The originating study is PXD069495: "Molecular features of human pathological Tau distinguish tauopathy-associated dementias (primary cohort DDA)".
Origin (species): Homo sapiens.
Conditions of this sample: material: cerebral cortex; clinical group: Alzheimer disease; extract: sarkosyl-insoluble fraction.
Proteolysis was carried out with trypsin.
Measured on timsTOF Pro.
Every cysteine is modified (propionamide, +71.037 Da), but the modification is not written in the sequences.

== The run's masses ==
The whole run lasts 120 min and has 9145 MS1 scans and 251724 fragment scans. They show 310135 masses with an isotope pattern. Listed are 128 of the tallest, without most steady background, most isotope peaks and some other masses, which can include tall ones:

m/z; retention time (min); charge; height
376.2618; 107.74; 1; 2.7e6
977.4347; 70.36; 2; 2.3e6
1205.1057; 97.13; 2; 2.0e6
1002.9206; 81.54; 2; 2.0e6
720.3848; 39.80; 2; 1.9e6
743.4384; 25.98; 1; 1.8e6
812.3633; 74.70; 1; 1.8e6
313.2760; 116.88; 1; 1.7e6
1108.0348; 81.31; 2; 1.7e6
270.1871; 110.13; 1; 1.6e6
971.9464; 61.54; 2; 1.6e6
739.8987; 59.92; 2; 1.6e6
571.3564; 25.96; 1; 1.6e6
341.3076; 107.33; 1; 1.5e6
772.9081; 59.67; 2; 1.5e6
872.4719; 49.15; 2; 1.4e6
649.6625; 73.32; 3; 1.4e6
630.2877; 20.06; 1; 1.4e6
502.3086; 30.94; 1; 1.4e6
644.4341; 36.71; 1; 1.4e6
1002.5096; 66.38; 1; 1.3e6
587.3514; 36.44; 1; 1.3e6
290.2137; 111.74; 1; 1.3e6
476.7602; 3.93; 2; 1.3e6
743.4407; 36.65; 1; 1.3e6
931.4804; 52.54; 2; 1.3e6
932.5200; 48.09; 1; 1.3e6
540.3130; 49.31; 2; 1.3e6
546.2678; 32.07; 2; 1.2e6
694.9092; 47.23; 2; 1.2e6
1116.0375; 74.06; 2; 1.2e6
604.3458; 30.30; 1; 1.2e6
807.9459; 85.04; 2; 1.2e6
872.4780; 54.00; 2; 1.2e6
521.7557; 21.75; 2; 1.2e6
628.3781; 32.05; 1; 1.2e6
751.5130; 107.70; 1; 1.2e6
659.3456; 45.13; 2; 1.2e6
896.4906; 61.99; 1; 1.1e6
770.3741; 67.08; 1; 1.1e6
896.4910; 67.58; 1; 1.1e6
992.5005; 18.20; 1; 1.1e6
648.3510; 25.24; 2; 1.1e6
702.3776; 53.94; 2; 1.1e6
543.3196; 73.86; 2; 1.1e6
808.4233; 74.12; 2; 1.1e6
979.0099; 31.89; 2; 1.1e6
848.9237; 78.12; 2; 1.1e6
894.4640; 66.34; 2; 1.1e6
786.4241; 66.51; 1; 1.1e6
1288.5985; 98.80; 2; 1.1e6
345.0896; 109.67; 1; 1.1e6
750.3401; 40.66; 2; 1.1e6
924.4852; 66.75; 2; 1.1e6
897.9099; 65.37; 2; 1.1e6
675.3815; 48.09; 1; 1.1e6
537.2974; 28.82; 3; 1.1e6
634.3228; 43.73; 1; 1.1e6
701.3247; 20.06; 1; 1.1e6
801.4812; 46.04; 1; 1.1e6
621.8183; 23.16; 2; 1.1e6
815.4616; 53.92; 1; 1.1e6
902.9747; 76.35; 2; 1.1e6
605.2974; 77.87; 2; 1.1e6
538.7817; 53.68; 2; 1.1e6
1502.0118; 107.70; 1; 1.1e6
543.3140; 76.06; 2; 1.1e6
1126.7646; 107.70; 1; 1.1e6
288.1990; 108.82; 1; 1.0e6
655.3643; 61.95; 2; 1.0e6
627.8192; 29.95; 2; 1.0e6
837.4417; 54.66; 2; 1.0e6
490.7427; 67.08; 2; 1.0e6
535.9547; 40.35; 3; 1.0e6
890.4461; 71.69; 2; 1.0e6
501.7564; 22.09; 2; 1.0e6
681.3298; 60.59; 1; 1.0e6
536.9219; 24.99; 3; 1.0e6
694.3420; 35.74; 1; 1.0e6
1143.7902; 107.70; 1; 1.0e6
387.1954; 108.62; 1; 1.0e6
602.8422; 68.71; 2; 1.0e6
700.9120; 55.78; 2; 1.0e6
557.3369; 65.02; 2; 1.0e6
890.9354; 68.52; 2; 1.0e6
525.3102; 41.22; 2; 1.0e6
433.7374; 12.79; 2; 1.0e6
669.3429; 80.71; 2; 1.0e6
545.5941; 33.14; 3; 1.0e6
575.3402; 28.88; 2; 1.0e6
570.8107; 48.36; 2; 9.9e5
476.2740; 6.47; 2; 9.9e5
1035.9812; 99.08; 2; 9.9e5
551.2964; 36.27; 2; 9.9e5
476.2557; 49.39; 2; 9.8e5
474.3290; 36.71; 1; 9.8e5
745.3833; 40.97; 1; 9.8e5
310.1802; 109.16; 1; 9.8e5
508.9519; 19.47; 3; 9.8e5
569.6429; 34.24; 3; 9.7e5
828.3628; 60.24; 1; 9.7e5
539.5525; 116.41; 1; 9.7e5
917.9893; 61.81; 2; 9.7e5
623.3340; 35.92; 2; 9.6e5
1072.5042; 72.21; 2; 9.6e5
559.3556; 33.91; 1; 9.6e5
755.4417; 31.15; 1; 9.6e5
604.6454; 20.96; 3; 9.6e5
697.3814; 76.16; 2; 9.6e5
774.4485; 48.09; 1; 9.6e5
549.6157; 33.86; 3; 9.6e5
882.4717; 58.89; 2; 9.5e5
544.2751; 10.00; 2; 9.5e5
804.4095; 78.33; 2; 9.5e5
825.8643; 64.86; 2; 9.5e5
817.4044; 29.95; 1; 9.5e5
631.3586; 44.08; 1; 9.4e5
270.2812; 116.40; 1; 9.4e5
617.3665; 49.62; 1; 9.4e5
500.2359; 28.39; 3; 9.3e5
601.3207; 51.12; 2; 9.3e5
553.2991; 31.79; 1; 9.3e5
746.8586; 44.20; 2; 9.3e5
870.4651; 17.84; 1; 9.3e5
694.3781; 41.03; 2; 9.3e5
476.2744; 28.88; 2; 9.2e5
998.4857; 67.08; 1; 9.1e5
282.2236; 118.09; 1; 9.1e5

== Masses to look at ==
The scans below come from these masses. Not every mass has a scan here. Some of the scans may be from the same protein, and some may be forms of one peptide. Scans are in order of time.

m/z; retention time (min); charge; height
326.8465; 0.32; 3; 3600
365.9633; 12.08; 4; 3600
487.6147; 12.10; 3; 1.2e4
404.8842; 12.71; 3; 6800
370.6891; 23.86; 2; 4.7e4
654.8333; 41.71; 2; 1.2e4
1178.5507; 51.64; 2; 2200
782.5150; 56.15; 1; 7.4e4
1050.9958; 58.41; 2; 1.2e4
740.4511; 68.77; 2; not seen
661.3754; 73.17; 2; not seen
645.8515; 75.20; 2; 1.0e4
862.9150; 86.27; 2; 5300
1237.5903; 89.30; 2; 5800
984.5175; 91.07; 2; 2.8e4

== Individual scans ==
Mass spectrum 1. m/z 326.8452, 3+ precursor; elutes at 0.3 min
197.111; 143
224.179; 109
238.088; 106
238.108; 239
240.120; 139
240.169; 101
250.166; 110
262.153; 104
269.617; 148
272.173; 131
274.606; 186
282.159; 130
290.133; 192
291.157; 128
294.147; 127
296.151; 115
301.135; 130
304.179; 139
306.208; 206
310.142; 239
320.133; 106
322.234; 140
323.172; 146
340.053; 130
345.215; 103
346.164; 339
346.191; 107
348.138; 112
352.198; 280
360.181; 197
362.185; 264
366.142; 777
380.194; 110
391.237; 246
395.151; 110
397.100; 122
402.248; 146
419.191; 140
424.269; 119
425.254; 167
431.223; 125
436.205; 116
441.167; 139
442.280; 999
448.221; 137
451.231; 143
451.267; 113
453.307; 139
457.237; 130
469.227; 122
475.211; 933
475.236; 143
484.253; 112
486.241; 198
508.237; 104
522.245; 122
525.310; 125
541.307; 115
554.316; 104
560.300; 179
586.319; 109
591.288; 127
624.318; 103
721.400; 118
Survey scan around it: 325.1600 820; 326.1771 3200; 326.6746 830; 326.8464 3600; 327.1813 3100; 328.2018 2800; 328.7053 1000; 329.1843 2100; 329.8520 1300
Annotated peaks: 391.237 y3 +MLK; 346.164 b3 +HAH; 475.211 b4 +E; 238.108 b4²⁺
Best hit: HAHEIMLK
Chance of being right: 0.35
Alternatives: HAHELMLK (0.35); none of these (0.30)
Mass alone cannot separate the I and L versions.
Source protein: Syntaxin-binding protein 5 (STXBP5, Q5T5C0) (or a close relative), if the peptide is right

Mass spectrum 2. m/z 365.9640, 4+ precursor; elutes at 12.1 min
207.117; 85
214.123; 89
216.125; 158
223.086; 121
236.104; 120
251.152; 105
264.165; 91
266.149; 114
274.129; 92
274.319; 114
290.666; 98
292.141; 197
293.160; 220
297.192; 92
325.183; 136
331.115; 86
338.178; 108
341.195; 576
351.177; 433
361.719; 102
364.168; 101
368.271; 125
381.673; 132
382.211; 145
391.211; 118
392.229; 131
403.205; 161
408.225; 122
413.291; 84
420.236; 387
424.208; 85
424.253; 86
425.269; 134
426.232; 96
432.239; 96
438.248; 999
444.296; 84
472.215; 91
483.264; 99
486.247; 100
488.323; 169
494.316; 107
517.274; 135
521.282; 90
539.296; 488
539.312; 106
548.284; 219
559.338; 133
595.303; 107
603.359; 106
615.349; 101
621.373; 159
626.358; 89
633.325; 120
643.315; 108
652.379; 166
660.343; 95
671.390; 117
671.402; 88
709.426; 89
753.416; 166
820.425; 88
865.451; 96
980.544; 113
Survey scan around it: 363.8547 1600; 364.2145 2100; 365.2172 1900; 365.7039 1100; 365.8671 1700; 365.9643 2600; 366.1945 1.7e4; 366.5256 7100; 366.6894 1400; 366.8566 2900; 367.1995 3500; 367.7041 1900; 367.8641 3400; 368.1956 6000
Annotated peaks: 341.195 y3 +HGK; 438.248 y4 +P; 539.296 y5 +T; 652.379 y6 +I; 753.416 y7 +T; 980.544 y9 +VQ; 539.312 y10²⁺ +P; 603.359 y11²⁺ +K; 420.236 y4-H2O; 521.282 y5-H2O; 432.239 y8-H2O²⁺; 292.141 int(PHG); 297.192 int(PAK); 621.373 int(PAKPVQ)
Best hit: SPAKPVQTITPHGK
Chance of being right: 0.99
Source protein: Syntaxin-binding protein 5 (STXBP5, Q5T5C0)

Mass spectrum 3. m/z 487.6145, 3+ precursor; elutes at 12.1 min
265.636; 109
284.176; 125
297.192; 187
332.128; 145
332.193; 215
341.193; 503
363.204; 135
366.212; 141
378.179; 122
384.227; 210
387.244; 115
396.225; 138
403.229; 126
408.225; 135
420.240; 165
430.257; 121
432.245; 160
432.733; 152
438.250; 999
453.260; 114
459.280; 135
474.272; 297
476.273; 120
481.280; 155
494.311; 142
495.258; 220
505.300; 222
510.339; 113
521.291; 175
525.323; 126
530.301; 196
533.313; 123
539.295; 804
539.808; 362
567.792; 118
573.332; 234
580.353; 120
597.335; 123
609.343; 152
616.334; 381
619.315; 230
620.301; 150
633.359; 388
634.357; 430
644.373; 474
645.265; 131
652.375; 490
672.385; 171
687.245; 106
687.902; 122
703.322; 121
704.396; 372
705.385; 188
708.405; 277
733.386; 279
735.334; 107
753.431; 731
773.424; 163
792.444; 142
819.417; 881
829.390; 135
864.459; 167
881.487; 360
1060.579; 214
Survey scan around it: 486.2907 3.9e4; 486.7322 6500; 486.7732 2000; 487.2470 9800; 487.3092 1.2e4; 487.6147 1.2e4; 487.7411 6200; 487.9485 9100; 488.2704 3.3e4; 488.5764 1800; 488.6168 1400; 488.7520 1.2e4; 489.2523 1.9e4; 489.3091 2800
The same neutral mass as scan 2, in a different charge state and at about the same time. Recurring here: that scan's y3, y4, y5, y6 and y7.
Annotated peaks: 341.193 y3 +HGK; 438.250 y4 +P; 539.295 y5 +T; 652.375 y6 +I; 753.431 y7 +T; 881.487 y8 +Q; 384.227 b4; 481.280 b5 +P; 580.353 b6 +V; 708.405 b7 +Q; 420.240 y4-H2O; 521.291 y5-H2O; 864.459 y8-NH3; 432.245 y8-H2O²⁺; 432.733 y8-NH3²⁺; 1060.579 y10-NH3; 530.301 y10-H2O²⁺; 366.212 b4-H2O; 396.225 b8-H2O²⁺; 453.260 b9-NH3²⁺; 297.192 int(PAK)
Best hit: SPAKPVQTITPHGK
Chance of being right: 0.99
Source protein: Syntaxin-binding protein 5 (STXBP5, Q5T5C0)

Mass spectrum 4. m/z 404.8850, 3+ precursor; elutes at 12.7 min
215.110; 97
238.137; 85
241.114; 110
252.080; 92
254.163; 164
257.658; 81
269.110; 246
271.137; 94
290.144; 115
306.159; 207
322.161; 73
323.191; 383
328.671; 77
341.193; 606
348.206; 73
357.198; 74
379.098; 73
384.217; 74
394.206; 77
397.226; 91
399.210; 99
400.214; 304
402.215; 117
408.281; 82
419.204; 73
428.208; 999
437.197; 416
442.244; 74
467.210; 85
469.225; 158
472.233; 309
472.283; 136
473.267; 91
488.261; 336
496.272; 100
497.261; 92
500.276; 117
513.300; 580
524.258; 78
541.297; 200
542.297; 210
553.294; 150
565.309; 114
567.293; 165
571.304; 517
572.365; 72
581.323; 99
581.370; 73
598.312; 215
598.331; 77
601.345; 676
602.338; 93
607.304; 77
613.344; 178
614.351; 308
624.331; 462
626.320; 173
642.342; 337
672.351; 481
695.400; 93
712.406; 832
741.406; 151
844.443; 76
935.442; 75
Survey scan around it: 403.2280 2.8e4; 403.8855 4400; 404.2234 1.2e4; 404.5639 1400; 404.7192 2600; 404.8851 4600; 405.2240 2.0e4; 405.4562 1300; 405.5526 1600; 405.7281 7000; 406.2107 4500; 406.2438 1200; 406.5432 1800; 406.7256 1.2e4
Annotated peaks: 341.193 y3 +HGK; 472.233 y4 +M; 571.304 y5 +V; 672.351 y6 +T; 254.163 b2 +RP; 428.208 b3 +C; 541.297 b4 +L; 642.342 b5 +T; 741.406 b6 +V; 384.217 y7-H2O²⁺; 524.258 b4-NH3; 624.331 b5-H2O; 400.214 a3; 513.300 a4; 399.210 p-NH3³⁺; 469.225 int(TVMH)
Best hit: RPCLTVMHGK
Chance of being right: 0.99
Source protein: Syntaxin-binding protein 5 (STXBP5, Q5T5C0)

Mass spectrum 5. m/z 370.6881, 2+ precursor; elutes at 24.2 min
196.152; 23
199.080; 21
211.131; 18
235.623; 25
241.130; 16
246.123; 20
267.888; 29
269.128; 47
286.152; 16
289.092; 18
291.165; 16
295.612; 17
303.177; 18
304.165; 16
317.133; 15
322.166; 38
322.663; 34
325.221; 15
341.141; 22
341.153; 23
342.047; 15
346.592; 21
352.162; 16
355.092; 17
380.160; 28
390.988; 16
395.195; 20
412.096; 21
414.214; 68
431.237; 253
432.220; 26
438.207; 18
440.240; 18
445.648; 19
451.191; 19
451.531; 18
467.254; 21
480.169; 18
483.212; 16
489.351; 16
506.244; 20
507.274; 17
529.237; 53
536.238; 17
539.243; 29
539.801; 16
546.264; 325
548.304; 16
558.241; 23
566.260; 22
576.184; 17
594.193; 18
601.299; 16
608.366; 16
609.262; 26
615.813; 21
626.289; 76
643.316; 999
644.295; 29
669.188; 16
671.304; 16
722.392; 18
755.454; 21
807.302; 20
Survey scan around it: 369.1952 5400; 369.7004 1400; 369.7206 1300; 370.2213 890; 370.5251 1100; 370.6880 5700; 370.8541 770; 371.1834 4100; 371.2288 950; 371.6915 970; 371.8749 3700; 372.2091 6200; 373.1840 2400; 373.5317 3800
Annotated peaks: 303.177 y2 +QR; 432.220 y3 +E; 546.264 y5 +GG; 643.316 y6 +P; 322.166 y6²⁺; 438.207 b5; 566.260 b6 +Q; 286.152 y2-NH3; 414.214 y3-H2O; 529.237 y5-NH3; 626.289 y6-NH3
Best hit: PPGGEQR
Chance of being right: 0.98
Source protein: Syntaxin-binding protein 5 (STXBP5, Q5T5C0)

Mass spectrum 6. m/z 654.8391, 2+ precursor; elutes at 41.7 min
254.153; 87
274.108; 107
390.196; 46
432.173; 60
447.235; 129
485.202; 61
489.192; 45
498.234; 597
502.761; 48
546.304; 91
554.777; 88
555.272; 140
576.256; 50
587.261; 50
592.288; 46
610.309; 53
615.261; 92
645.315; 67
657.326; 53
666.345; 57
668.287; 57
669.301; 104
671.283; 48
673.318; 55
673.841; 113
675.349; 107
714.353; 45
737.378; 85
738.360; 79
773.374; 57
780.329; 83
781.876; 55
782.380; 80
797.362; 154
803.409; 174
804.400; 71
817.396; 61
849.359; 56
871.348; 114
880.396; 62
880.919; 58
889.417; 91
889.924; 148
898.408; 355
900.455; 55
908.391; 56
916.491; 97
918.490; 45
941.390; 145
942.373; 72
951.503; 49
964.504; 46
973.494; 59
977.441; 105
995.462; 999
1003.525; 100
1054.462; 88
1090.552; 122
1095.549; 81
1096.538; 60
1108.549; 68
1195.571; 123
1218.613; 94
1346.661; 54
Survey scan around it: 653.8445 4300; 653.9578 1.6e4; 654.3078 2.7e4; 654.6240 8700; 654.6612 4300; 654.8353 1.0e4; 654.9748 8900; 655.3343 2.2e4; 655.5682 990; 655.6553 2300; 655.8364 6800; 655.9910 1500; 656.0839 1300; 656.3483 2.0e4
Annotated peaks: 669.301 y5; 797.362 y6 +Q; 898.408 y7 +T; 995.462 y8 +P; 498.234 y8²⁺; 1108.549 y9 +L; 554.777 y9²⁺; 1195.571 y10 +S; 780.329 y6-NH3; 880.396 y7-H2O; 737.378 b7-NH3
Best hit: ISLPTQNCAYK
Chance of being right: 0.99
Source protein: Syntaxin-binding protein 5 (STXBP5, Q5T5C0)

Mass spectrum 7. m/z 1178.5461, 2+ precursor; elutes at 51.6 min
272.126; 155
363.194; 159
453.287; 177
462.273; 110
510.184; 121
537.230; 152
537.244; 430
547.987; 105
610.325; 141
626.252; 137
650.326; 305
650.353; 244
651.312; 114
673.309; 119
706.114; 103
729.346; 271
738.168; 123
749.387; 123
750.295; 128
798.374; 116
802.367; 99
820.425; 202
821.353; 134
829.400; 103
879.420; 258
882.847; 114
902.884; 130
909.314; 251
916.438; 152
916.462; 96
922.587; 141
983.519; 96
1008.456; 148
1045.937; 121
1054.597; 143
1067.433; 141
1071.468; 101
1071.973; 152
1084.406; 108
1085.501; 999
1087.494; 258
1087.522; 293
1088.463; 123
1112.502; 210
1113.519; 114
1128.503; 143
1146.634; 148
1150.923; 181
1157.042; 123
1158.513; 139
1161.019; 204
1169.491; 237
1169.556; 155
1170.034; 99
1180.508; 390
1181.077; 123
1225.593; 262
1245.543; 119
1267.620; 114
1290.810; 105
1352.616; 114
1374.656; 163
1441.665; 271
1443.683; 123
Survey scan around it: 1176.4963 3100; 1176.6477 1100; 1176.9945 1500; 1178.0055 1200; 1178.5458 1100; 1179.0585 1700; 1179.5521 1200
Annotated peaks: 363.194 y3 +SEK; 537.230 y4 +C; 650.326 y5 +I; 749.387 y6 +V; 820.425 y7 +A; 1225.593 y10 +NQY; 1441.665 y12 +SE; 1085.501 y19²⁺; 673.309 b7; 802.367 b8 +E; 1245.543 b12; 1113.519 b11-H2O; 1169.556 p-H2O²⁺; 1170.034 p-NH3²⁺; 272.126 int(SPS)
Best hit: VSPSSSQEISENQYAVICSEK
Chance of being right: 0.99
Source protein: Syntaxin-binding protein 5 (STXBP5, Q5T5C0)

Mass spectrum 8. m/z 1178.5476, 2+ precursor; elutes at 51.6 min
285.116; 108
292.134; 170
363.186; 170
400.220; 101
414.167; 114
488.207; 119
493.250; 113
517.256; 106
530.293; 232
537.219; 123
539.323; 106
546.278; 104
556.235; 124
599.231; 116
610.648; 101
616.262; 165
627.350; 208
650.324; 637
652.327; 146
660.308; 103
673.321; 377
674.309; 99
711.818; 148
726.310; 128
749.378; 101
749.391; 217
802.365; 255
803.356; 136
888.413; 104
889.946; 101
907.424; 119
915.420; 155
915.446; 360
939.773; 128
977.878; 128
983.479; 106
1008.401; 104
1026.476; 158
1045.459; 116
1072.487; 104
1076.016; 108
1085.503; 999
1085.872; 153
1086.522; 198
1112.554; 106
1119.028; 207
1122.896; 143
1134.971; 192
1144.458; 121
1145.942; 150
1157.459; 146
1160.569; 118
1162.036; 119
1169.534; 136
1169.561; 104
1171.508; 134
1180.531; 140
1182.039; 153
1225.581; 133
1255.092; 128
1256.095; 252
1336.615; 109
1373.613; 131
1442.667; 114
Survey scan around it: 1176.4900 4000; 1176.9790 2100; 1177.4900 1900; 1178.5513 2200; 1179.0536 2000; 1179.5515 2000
The same precursor as scan 7 and at about the same time. Shared peaks include scan 7's b7, b8, y3, y5, y6, y10 and y19²⁺.
Annotated peaks: 363.186 y3 +SEK; 650.324 y5 +IC; 749.391 y6 +V; 983.479 y8 +YA; 1225.581 y10 +NQ; 1085.503 y19²⁺; 673.321 b7; 802.365 b8 +E; 915.446 b9 +I; 1373.613 b13; 1336.615 y11-H2O; 1169.534 p-H2O²⁺; 616.262 int(PSSSQE)
Best hit: VSPSSSQEISENQYAVICSEK
Chance of being right: 0.80
Alternatives: none of these (0.20)
Source protein: Syntaxin-binding protein 5 (STXBP5, Q5T5C0), if the peptide is right

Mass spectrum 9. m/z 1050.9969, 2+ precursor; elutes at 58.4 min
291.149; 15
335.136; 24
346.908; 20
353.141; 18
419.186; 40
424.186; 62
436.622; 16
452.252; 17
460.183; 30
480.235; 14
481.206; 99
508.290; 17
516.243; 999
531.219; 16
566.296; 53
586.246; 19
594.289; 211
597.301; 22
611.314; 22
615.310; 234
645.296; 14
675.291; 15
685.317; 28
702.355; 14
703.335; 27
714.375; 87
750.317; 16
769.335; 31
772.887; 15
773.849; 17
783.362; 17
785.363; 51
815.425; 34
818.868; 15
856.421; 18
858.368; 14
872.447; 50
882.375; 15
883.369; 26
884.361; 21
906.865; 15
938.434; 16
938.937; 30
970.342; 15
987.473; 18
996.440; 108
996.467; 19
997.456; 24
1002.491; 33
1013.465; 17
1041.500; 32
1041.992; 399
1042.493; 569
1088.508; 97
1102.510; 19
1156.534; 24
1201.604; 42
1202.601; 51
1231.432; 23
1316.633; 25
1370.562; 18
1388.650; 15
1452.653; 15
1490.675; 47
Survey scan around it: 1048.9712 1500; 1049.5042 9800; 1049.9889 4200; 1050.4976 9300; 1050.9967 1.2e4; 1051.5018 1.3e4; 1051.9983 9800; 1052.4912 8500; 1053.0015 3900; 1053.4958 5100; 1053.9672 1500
Annotated peaks: 419.186 y3 +EDR; 516.243 y4 +P; 615.310 y5 +V; 714.375 y6 +V; 815.425 y7 +T; 872.447 y8 +G; 1088.508 y10 +SE; 1201.604 y11 +I; 1316.633 y12 +D; 1490.675 y13 +C; 938.434 y18²⁺; 611.314 b7; 785.363 b8 +C; 1013.465 b10 +DI; 597.301 y5-H2O; 353.141 b4-NH3; 424.186 b5-NH3; 481.206 b6-NH3; 594.289 b7-NH3; 882.375 b9-H2O; 883.369 b9-NH3; 996.440 b10-NH3; 1041.992 p-H2O²⁺; 1042.493 p-NH3²⁺; 460.183 int(GLCD); 938.937 y18²⁺ M+1; 1202.601 y11 M+1
Best hit: QPSGAGLCDISEGTVVPEDR
Chance of being right: 0.99
Source protein: Syntaxin-binding protein 5 (STXBP5, Q5T5C0)

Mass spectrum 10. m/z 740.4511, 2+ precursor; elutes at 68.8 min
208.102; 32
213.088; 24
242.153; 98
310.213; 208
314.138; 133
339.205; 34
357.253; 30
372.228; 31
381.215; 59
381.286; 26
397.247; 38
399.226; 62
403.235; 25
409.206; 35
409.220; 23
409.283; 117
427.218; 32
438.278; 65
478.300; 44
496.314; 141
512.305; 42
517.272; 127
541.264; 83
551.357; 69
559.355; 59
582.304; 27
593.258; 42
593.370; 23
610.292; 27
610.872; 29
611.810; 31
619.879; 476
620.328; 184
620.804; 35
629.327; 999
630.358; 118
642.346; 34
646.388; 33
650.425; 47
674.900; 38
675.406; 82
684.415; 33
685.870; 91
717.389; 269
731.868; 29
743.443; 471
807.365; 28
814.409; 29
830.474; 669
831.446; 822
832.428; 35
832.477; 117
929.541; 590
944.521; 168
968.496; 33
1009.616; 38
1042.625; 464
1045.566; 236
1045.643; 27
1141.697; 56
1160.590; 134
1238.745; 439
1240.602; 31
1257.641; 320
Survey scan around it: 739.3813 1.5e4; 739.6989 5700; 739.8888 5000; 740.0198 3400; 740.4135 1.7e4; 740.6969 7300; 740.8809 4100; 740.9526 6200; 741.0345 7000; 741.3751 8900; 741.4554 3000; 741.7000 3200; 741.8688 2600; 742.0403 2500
Annotated peaks: 559.355 y5; 646.388 y6 +S; 743.443 y7 +P; 372.228 y7²⁺; 830.474 y8 +S; 929.541 y9 +V; 1042.625 y10 +I; 1141.697 y11 +V; 1238.745 y12 +P; 619.879 y12²⁺; 242.153 b2 +LQ; 339.205 b3 +P; 438.278 b4 +V; 551.357 b5 +I; 650.425 b6 +V; 610.872 y12-H2O²⁺; 674.900 y13-H2O²⁺; 675.406 y13-NH3²⁺; 310.213 int(PVI); 397.247 int(IVSP); 409.283 int(PVIV); 496.314 int(PVIVS); 593.370 int(PVIVSP)
Best hit: LQPVIVSPSGTILR
Chance of being right: 0.99
Source protein: Syntaxin-binding protein 5 (STXBP5, Q5T5C0)

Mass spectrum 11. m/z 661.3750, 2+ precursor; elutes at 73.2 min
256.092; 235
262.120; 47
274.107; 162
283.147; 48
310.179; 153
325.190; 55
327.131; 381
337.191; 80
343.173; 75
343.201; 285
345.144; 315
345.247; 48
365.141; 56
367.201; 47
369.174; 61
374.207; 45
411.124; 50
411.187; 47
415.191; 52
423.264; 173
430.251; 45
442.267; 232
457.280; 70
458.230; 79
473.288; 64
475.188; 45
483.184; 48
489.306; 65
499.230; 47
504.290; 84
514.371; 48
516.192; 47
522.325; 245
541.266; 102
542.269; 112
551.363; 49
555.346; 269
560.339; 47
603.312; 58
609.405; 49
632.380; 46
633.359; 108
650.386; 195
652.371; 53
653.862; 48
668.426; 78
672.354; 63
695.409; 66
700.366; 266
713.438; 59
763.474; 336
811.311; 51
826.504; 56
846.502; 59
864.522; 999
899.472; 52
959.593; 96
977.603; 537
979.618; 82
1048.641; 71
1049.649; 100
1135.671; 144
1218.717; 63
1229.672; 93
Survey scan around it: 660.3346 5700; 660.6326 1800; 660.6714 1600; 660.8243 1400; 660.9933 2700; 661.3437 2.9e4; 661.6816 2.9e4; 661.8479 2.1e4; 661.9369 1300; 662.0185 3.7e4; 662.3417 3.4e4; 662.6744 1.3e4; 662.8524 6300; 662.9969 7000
Annotated peaks: 310.179 y2 +YK; 423.264 y3 +L; 522.325 y4 +V; 650.386 y5 +Q; 763.474 y6 +L; 864.522 y7 +T; 977.603 y8 +I; 489.306 y8²⁺; 1048.641 y9 +A; 1135.671 y10 +S; 274.107 b3 +DAS; 345.144 b4 +A; 458.230 b5 +I; 672.354 b7 +TL; 899.472 b9 +QV; 633.359 y5-NH3; 846.502 y7-H2O; 959.593 y8-H2O; 256.092 b3-H2O; 327.131 b4-H2O; 541.266 b6-H2O; 652.371 p-H2O²⁺; 442.267 int(TLQV)
Best hit: DASAITLQVLYK
Chance of being right: 0.99
Source protein: Syntaxin-binding protein 5 (STXBP5, Q5T5C0)

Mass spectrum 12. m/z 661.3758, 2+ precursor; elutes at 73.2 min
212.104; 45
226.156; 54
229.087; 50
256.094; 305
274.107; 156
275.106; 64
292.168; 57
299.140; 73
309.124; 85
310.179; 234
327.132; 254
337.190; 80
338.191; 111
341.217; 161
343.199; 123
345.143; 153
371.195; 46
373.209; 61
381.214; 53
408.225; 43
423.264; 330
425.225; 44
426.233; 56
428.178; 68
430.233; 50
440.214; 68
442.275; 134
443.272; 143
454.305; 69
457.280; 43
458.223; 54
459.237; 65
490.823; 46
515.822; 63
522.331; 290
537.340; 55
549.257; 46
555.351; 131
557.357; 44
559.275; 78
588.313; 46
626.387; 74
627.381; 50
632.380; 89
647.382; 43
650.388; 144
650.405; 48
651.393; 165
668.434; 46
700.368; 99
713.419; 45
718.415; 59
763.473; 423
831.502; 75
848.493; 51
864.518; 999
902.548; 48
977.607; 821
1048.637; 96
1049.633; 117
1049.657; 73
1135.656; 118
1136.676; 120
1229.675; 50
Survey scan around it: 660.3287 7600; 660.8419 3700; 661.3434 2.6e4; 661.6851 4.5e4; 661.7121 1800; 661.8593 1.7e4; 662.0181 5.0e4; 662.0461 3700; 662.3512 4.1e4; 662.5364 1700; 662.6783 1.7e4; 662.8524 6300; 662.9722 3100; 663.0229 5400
Same precursor as scan 11 and at about the same time. The peaks in common include scan 11's y3, y4, y5, y6, y7, y8, y9 and y10.
Annotated peaks: 310.179 y2 +YK; 423.264 y3 +L; 522.331 y4 +V; 650.388 y5 +Q; 763.473 y6 +L; 864.518 y7 +T; 977.607 y8 +I; 1048.637 y9 +A; 1135.656 y10 +S; 274.107 b3 +DAS; 345.143 b4 +A; 458.223 b5 +I; 559.275 b6 +T; 292.168 y2-H2O; 515.822 y9-H2O²⁺; 256.094 b3-H2O; 327.132 b4-H2O; 440.214 b5-H2O; 430.233 a5; 343.199 int(TLQ); 373.209 int(SAIT); 454.305 int(LQVL); 1049.633 y9 M+1
Best hit: DASAITLQVLYK
Chance of being right: 0.99
Source protein: Syntaxin-binding protein 5 (STXBP5, Q5T5C0)

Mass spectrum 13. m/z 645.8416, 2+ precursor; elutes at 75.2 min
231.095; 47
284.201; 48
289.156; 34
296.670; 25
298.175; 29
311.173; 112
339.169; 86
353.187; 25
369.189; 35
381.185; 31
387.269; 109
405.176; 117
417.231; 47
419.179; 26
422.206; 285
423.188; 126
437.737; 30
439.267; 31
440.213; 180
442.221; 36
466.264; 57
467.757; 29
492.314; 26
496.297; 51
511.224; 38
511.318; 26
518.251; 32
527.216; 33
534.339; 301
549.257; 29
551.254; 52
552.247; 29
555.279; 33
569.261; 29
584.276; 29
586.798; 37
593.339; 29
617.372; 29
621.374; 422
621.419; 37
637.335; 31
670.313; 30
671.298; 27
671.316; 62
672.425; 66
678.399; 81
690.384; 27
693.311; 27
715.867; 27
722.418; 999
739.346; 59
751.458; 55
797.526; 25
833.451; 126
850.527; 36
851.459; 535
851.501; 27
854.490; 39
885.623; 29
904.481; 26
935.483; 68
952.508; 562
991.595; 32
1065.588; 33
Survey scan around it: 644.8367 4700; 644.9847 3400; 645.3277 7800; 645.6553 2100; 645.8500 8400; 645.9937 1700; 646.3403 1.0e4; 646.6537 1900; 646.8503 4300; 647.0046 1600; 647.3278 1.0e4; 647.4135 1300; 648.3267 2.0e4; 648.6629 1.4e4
Annotated peaks: 387.269 y3 +VLR; 534.339 y4 +F; 621.374 y5 +S; 722.418 y6 +T; 851.459 y7 +E; 952.508 y8 +T; 1065.588 y9 +I; 339.169 b3 +(pyro)-QNI; 440.213 b4 +T; 569.261 b5 +E; 670.313 b6 +T; 833.451 y7-H2O; 417.231 y7-H2O²⁺; 935.483 y8-NH3; 467.757 y8-H2O²⁺; 422.206 b4-H2O; 423.188 b4-NH3; 551.254 b5-H2O; 311.173 a3; 637.335 p-NH3²⁺; 419.179 int(TETS)
Best hit: (pyro)-QNITETSFVLR
Chance of being right: 0.99
Source protein: Syntaxin-binding protein 5 (STXBP5, Q5T5C0)

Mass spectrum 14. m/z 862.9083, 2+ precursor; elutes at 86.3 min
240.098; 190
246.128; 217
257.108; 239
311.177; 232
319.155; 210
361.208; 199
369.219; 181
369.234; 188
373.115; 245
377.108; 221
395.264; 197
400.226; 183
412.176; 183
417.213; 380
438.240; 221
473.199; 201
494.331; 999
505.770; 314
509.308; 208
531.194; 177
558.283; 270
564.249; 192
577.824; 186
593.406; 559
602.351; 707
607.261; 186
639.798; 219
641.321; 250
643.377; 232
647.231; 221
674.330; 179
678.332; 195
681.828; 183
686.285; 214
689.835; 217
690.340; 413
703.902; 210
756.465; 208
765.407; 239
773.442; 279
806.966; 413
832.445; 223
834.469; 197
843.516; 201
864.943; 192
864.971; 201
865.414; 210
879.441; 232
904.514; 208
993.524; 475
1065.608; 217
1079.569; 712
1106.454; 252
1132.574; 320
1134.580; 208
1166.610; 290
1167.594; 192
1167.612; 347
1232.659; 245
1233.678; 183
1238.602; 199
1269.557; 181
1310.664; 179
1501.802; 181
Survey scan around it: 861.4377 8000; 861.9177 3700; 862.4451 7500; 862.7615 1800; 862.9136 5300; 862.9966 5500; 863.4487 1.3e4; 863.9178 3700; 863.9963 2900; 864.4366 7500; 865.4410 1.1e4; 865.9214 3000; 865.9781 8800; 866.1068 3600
Annotated peaks: 602.351 y6; 765.407 y7 +Y; 879.441 y8 +N; 1079.569 y10 +SL; 1166.610 y11 +S; 373.115 b3 +(pyro)-QCS; 1167.612 y11 M+1
Best hit: (pyro)-QCSWSSLNYGIDLGK
Chance of being right: 0.90
Source protein: Collagen triple helix repeat-containing protein 1 (CTHRC1, Q96CG8)

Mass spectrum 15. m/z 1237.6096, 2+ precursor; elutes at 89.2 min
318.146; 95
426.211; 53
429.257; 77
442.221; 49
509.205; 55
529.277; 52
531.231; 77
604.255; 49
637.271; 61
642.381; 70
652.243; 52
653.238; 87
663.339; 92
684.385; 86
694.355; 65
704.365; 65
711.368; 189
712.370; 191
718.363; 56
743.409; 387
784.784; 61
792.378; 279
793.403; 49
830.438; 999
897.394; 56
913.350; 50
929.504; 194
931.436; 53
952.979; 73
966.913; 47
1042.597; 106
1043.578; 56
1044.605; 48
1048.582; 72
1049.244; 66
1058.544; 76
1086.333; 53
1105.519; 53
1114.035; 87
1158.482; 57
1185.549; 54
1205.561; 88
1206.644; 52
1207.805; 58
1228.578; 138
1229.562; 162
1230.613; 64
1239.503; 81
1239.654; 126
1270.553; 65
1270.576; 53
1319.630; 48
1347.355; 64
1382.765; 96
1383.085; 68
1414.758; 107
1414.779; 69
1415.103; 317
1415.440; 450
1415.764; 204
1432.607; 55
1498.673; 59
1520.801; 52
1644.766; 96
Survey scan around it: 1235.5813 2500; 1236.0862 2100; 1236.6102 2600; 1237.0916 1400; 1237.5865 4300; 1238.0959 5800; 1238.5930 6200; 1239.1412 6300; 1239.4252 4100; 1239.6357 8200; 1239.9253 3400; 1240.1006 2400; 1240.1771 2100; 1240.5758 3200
Annotated peaks: 743.409 y6; 830.438 y7 +S; 929.504 y8 +V; 1042.597 y9 +L; 952.979 y17²⁺; 1432.607 b12; 1644.766 b14 +LV; 1228.578 p-H2O²⁺
Best hit: TFCFTNN(deam)GQALYLVSPTEIQR
Chance of being right: 0.40
Alternatives: TFCFTN(deam)NGQALYLVSPTEIQR (0.10); none of these (0.50)
Localization is not certain.
Source protein: Syntaxin-binding protein 5 (STXBP5, Q5T5C0), if the peptide is right

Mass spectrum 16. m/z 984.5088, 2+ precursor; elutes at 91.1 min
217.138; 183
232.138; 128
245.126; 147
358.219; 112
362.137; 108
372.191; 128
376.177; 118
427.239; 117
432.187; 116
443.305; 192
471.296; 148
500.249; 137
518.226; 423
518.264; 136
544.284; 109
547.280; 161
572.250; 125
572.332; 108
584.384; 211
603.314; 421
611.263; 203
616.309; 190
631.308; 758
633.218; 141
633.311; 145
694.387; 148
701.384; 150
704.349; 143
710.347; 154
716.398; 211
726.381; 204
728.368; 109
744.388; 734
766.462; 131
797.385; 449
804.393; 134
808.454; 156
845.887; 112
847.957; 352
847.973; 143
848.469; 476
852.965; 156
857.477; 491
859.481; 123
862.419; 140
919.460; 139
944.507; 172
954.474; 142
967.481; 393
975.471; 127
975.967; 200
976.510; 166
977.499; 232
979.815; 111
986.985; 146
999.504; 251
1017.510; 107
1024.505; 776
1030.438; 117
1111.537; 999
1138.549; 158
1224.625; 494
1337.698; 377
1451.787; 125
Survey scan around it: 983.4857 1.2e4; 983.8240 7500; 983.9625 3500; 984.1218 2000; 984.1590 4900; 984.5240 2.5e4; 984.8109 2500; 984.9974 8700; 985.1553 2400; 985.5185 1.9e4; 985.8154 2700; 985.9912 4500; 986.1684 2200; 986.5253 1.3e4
Annotated peaks: 232.138 y2 +GR; 547.280 y5 +DTV; 710.347 y6 +Y; 797.385 y7 +S; 967.481 y9 +GL; 1024.505 y10 +G; 1111.537 y11 +S; 1224.625 y12 +L; 1337.698 y13 +I; 847.957 y16²⁺ +PFI; 518.226 b5; 631.308 b6 +I; 744.388 b7 +I; 857.477 b8 +L; 944.507 b9 +S; 726.381 b7-H2O; 603.314 a6; 716.398 a7; 245.126 int(PF); 471.296 int(PFII); 584.384 int(PFIIL)
Best hit: SGEPFIILSGGLSYDTVGR
Chance of being right: 0.99
Source protein: Syntaxin-binding protein 5 (STXBP5, Q5T5C0)

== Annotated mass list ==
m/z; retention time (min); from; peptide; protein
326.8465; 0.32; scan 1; HAHEIMLK (only a guess); STXBP5 (or a close relative), if the peptide is right
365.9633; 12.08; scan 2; SPAKPVQTITPHGK; STXBP5
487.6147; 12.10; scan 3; SPAKPVQTITPHGK; STXBP5
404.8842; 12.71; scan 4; RPCLTVMHGK; STXBP5
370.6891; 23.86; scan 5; PPGGEQR; STXBP5
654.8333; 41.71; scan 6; ISLPTQNCAYK; STXBP5
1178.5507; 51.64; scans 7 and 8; VSPSSSQEISENQYAVICSEK; STXBP5
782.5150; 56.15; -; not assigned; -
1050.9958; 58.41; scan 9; QPSGAGLCDISEGTVVPEDR; STXBP5
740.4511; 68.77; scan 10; LQPVIVSPSGTILR; STXBP5
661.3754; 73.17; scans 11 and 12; DASAITLQVLYK; STXBP5
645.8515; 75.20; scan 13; (pyro)-QNITETSFVLR; STXBP5
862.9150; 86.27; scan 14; (pyro)-QCSWSSLNYGIDLGK; CTHRC1
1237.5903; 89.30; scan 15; TFCFTNN(deam)GQALYLVSPTEIQR (only a guess); STXBP5, if the peptide is right
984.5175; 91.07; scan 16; SGEPFIILSGGLSYDTVGR; STXBP5

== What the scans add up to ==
- Scans 2, 3, 4, 5, 6, 7, 9, 10, 11, 12, 13 and 16: 10 peptides of Syntaxin-binding protein 5 (STXBP5, Q5T5C0). These scans cover residues 268-281, 305-333, 464-475, 690-709, 832-838, 840-853, 901-921 and 926-947 of its 1151 residues. Scans 1, 8 and 15 may belong here too.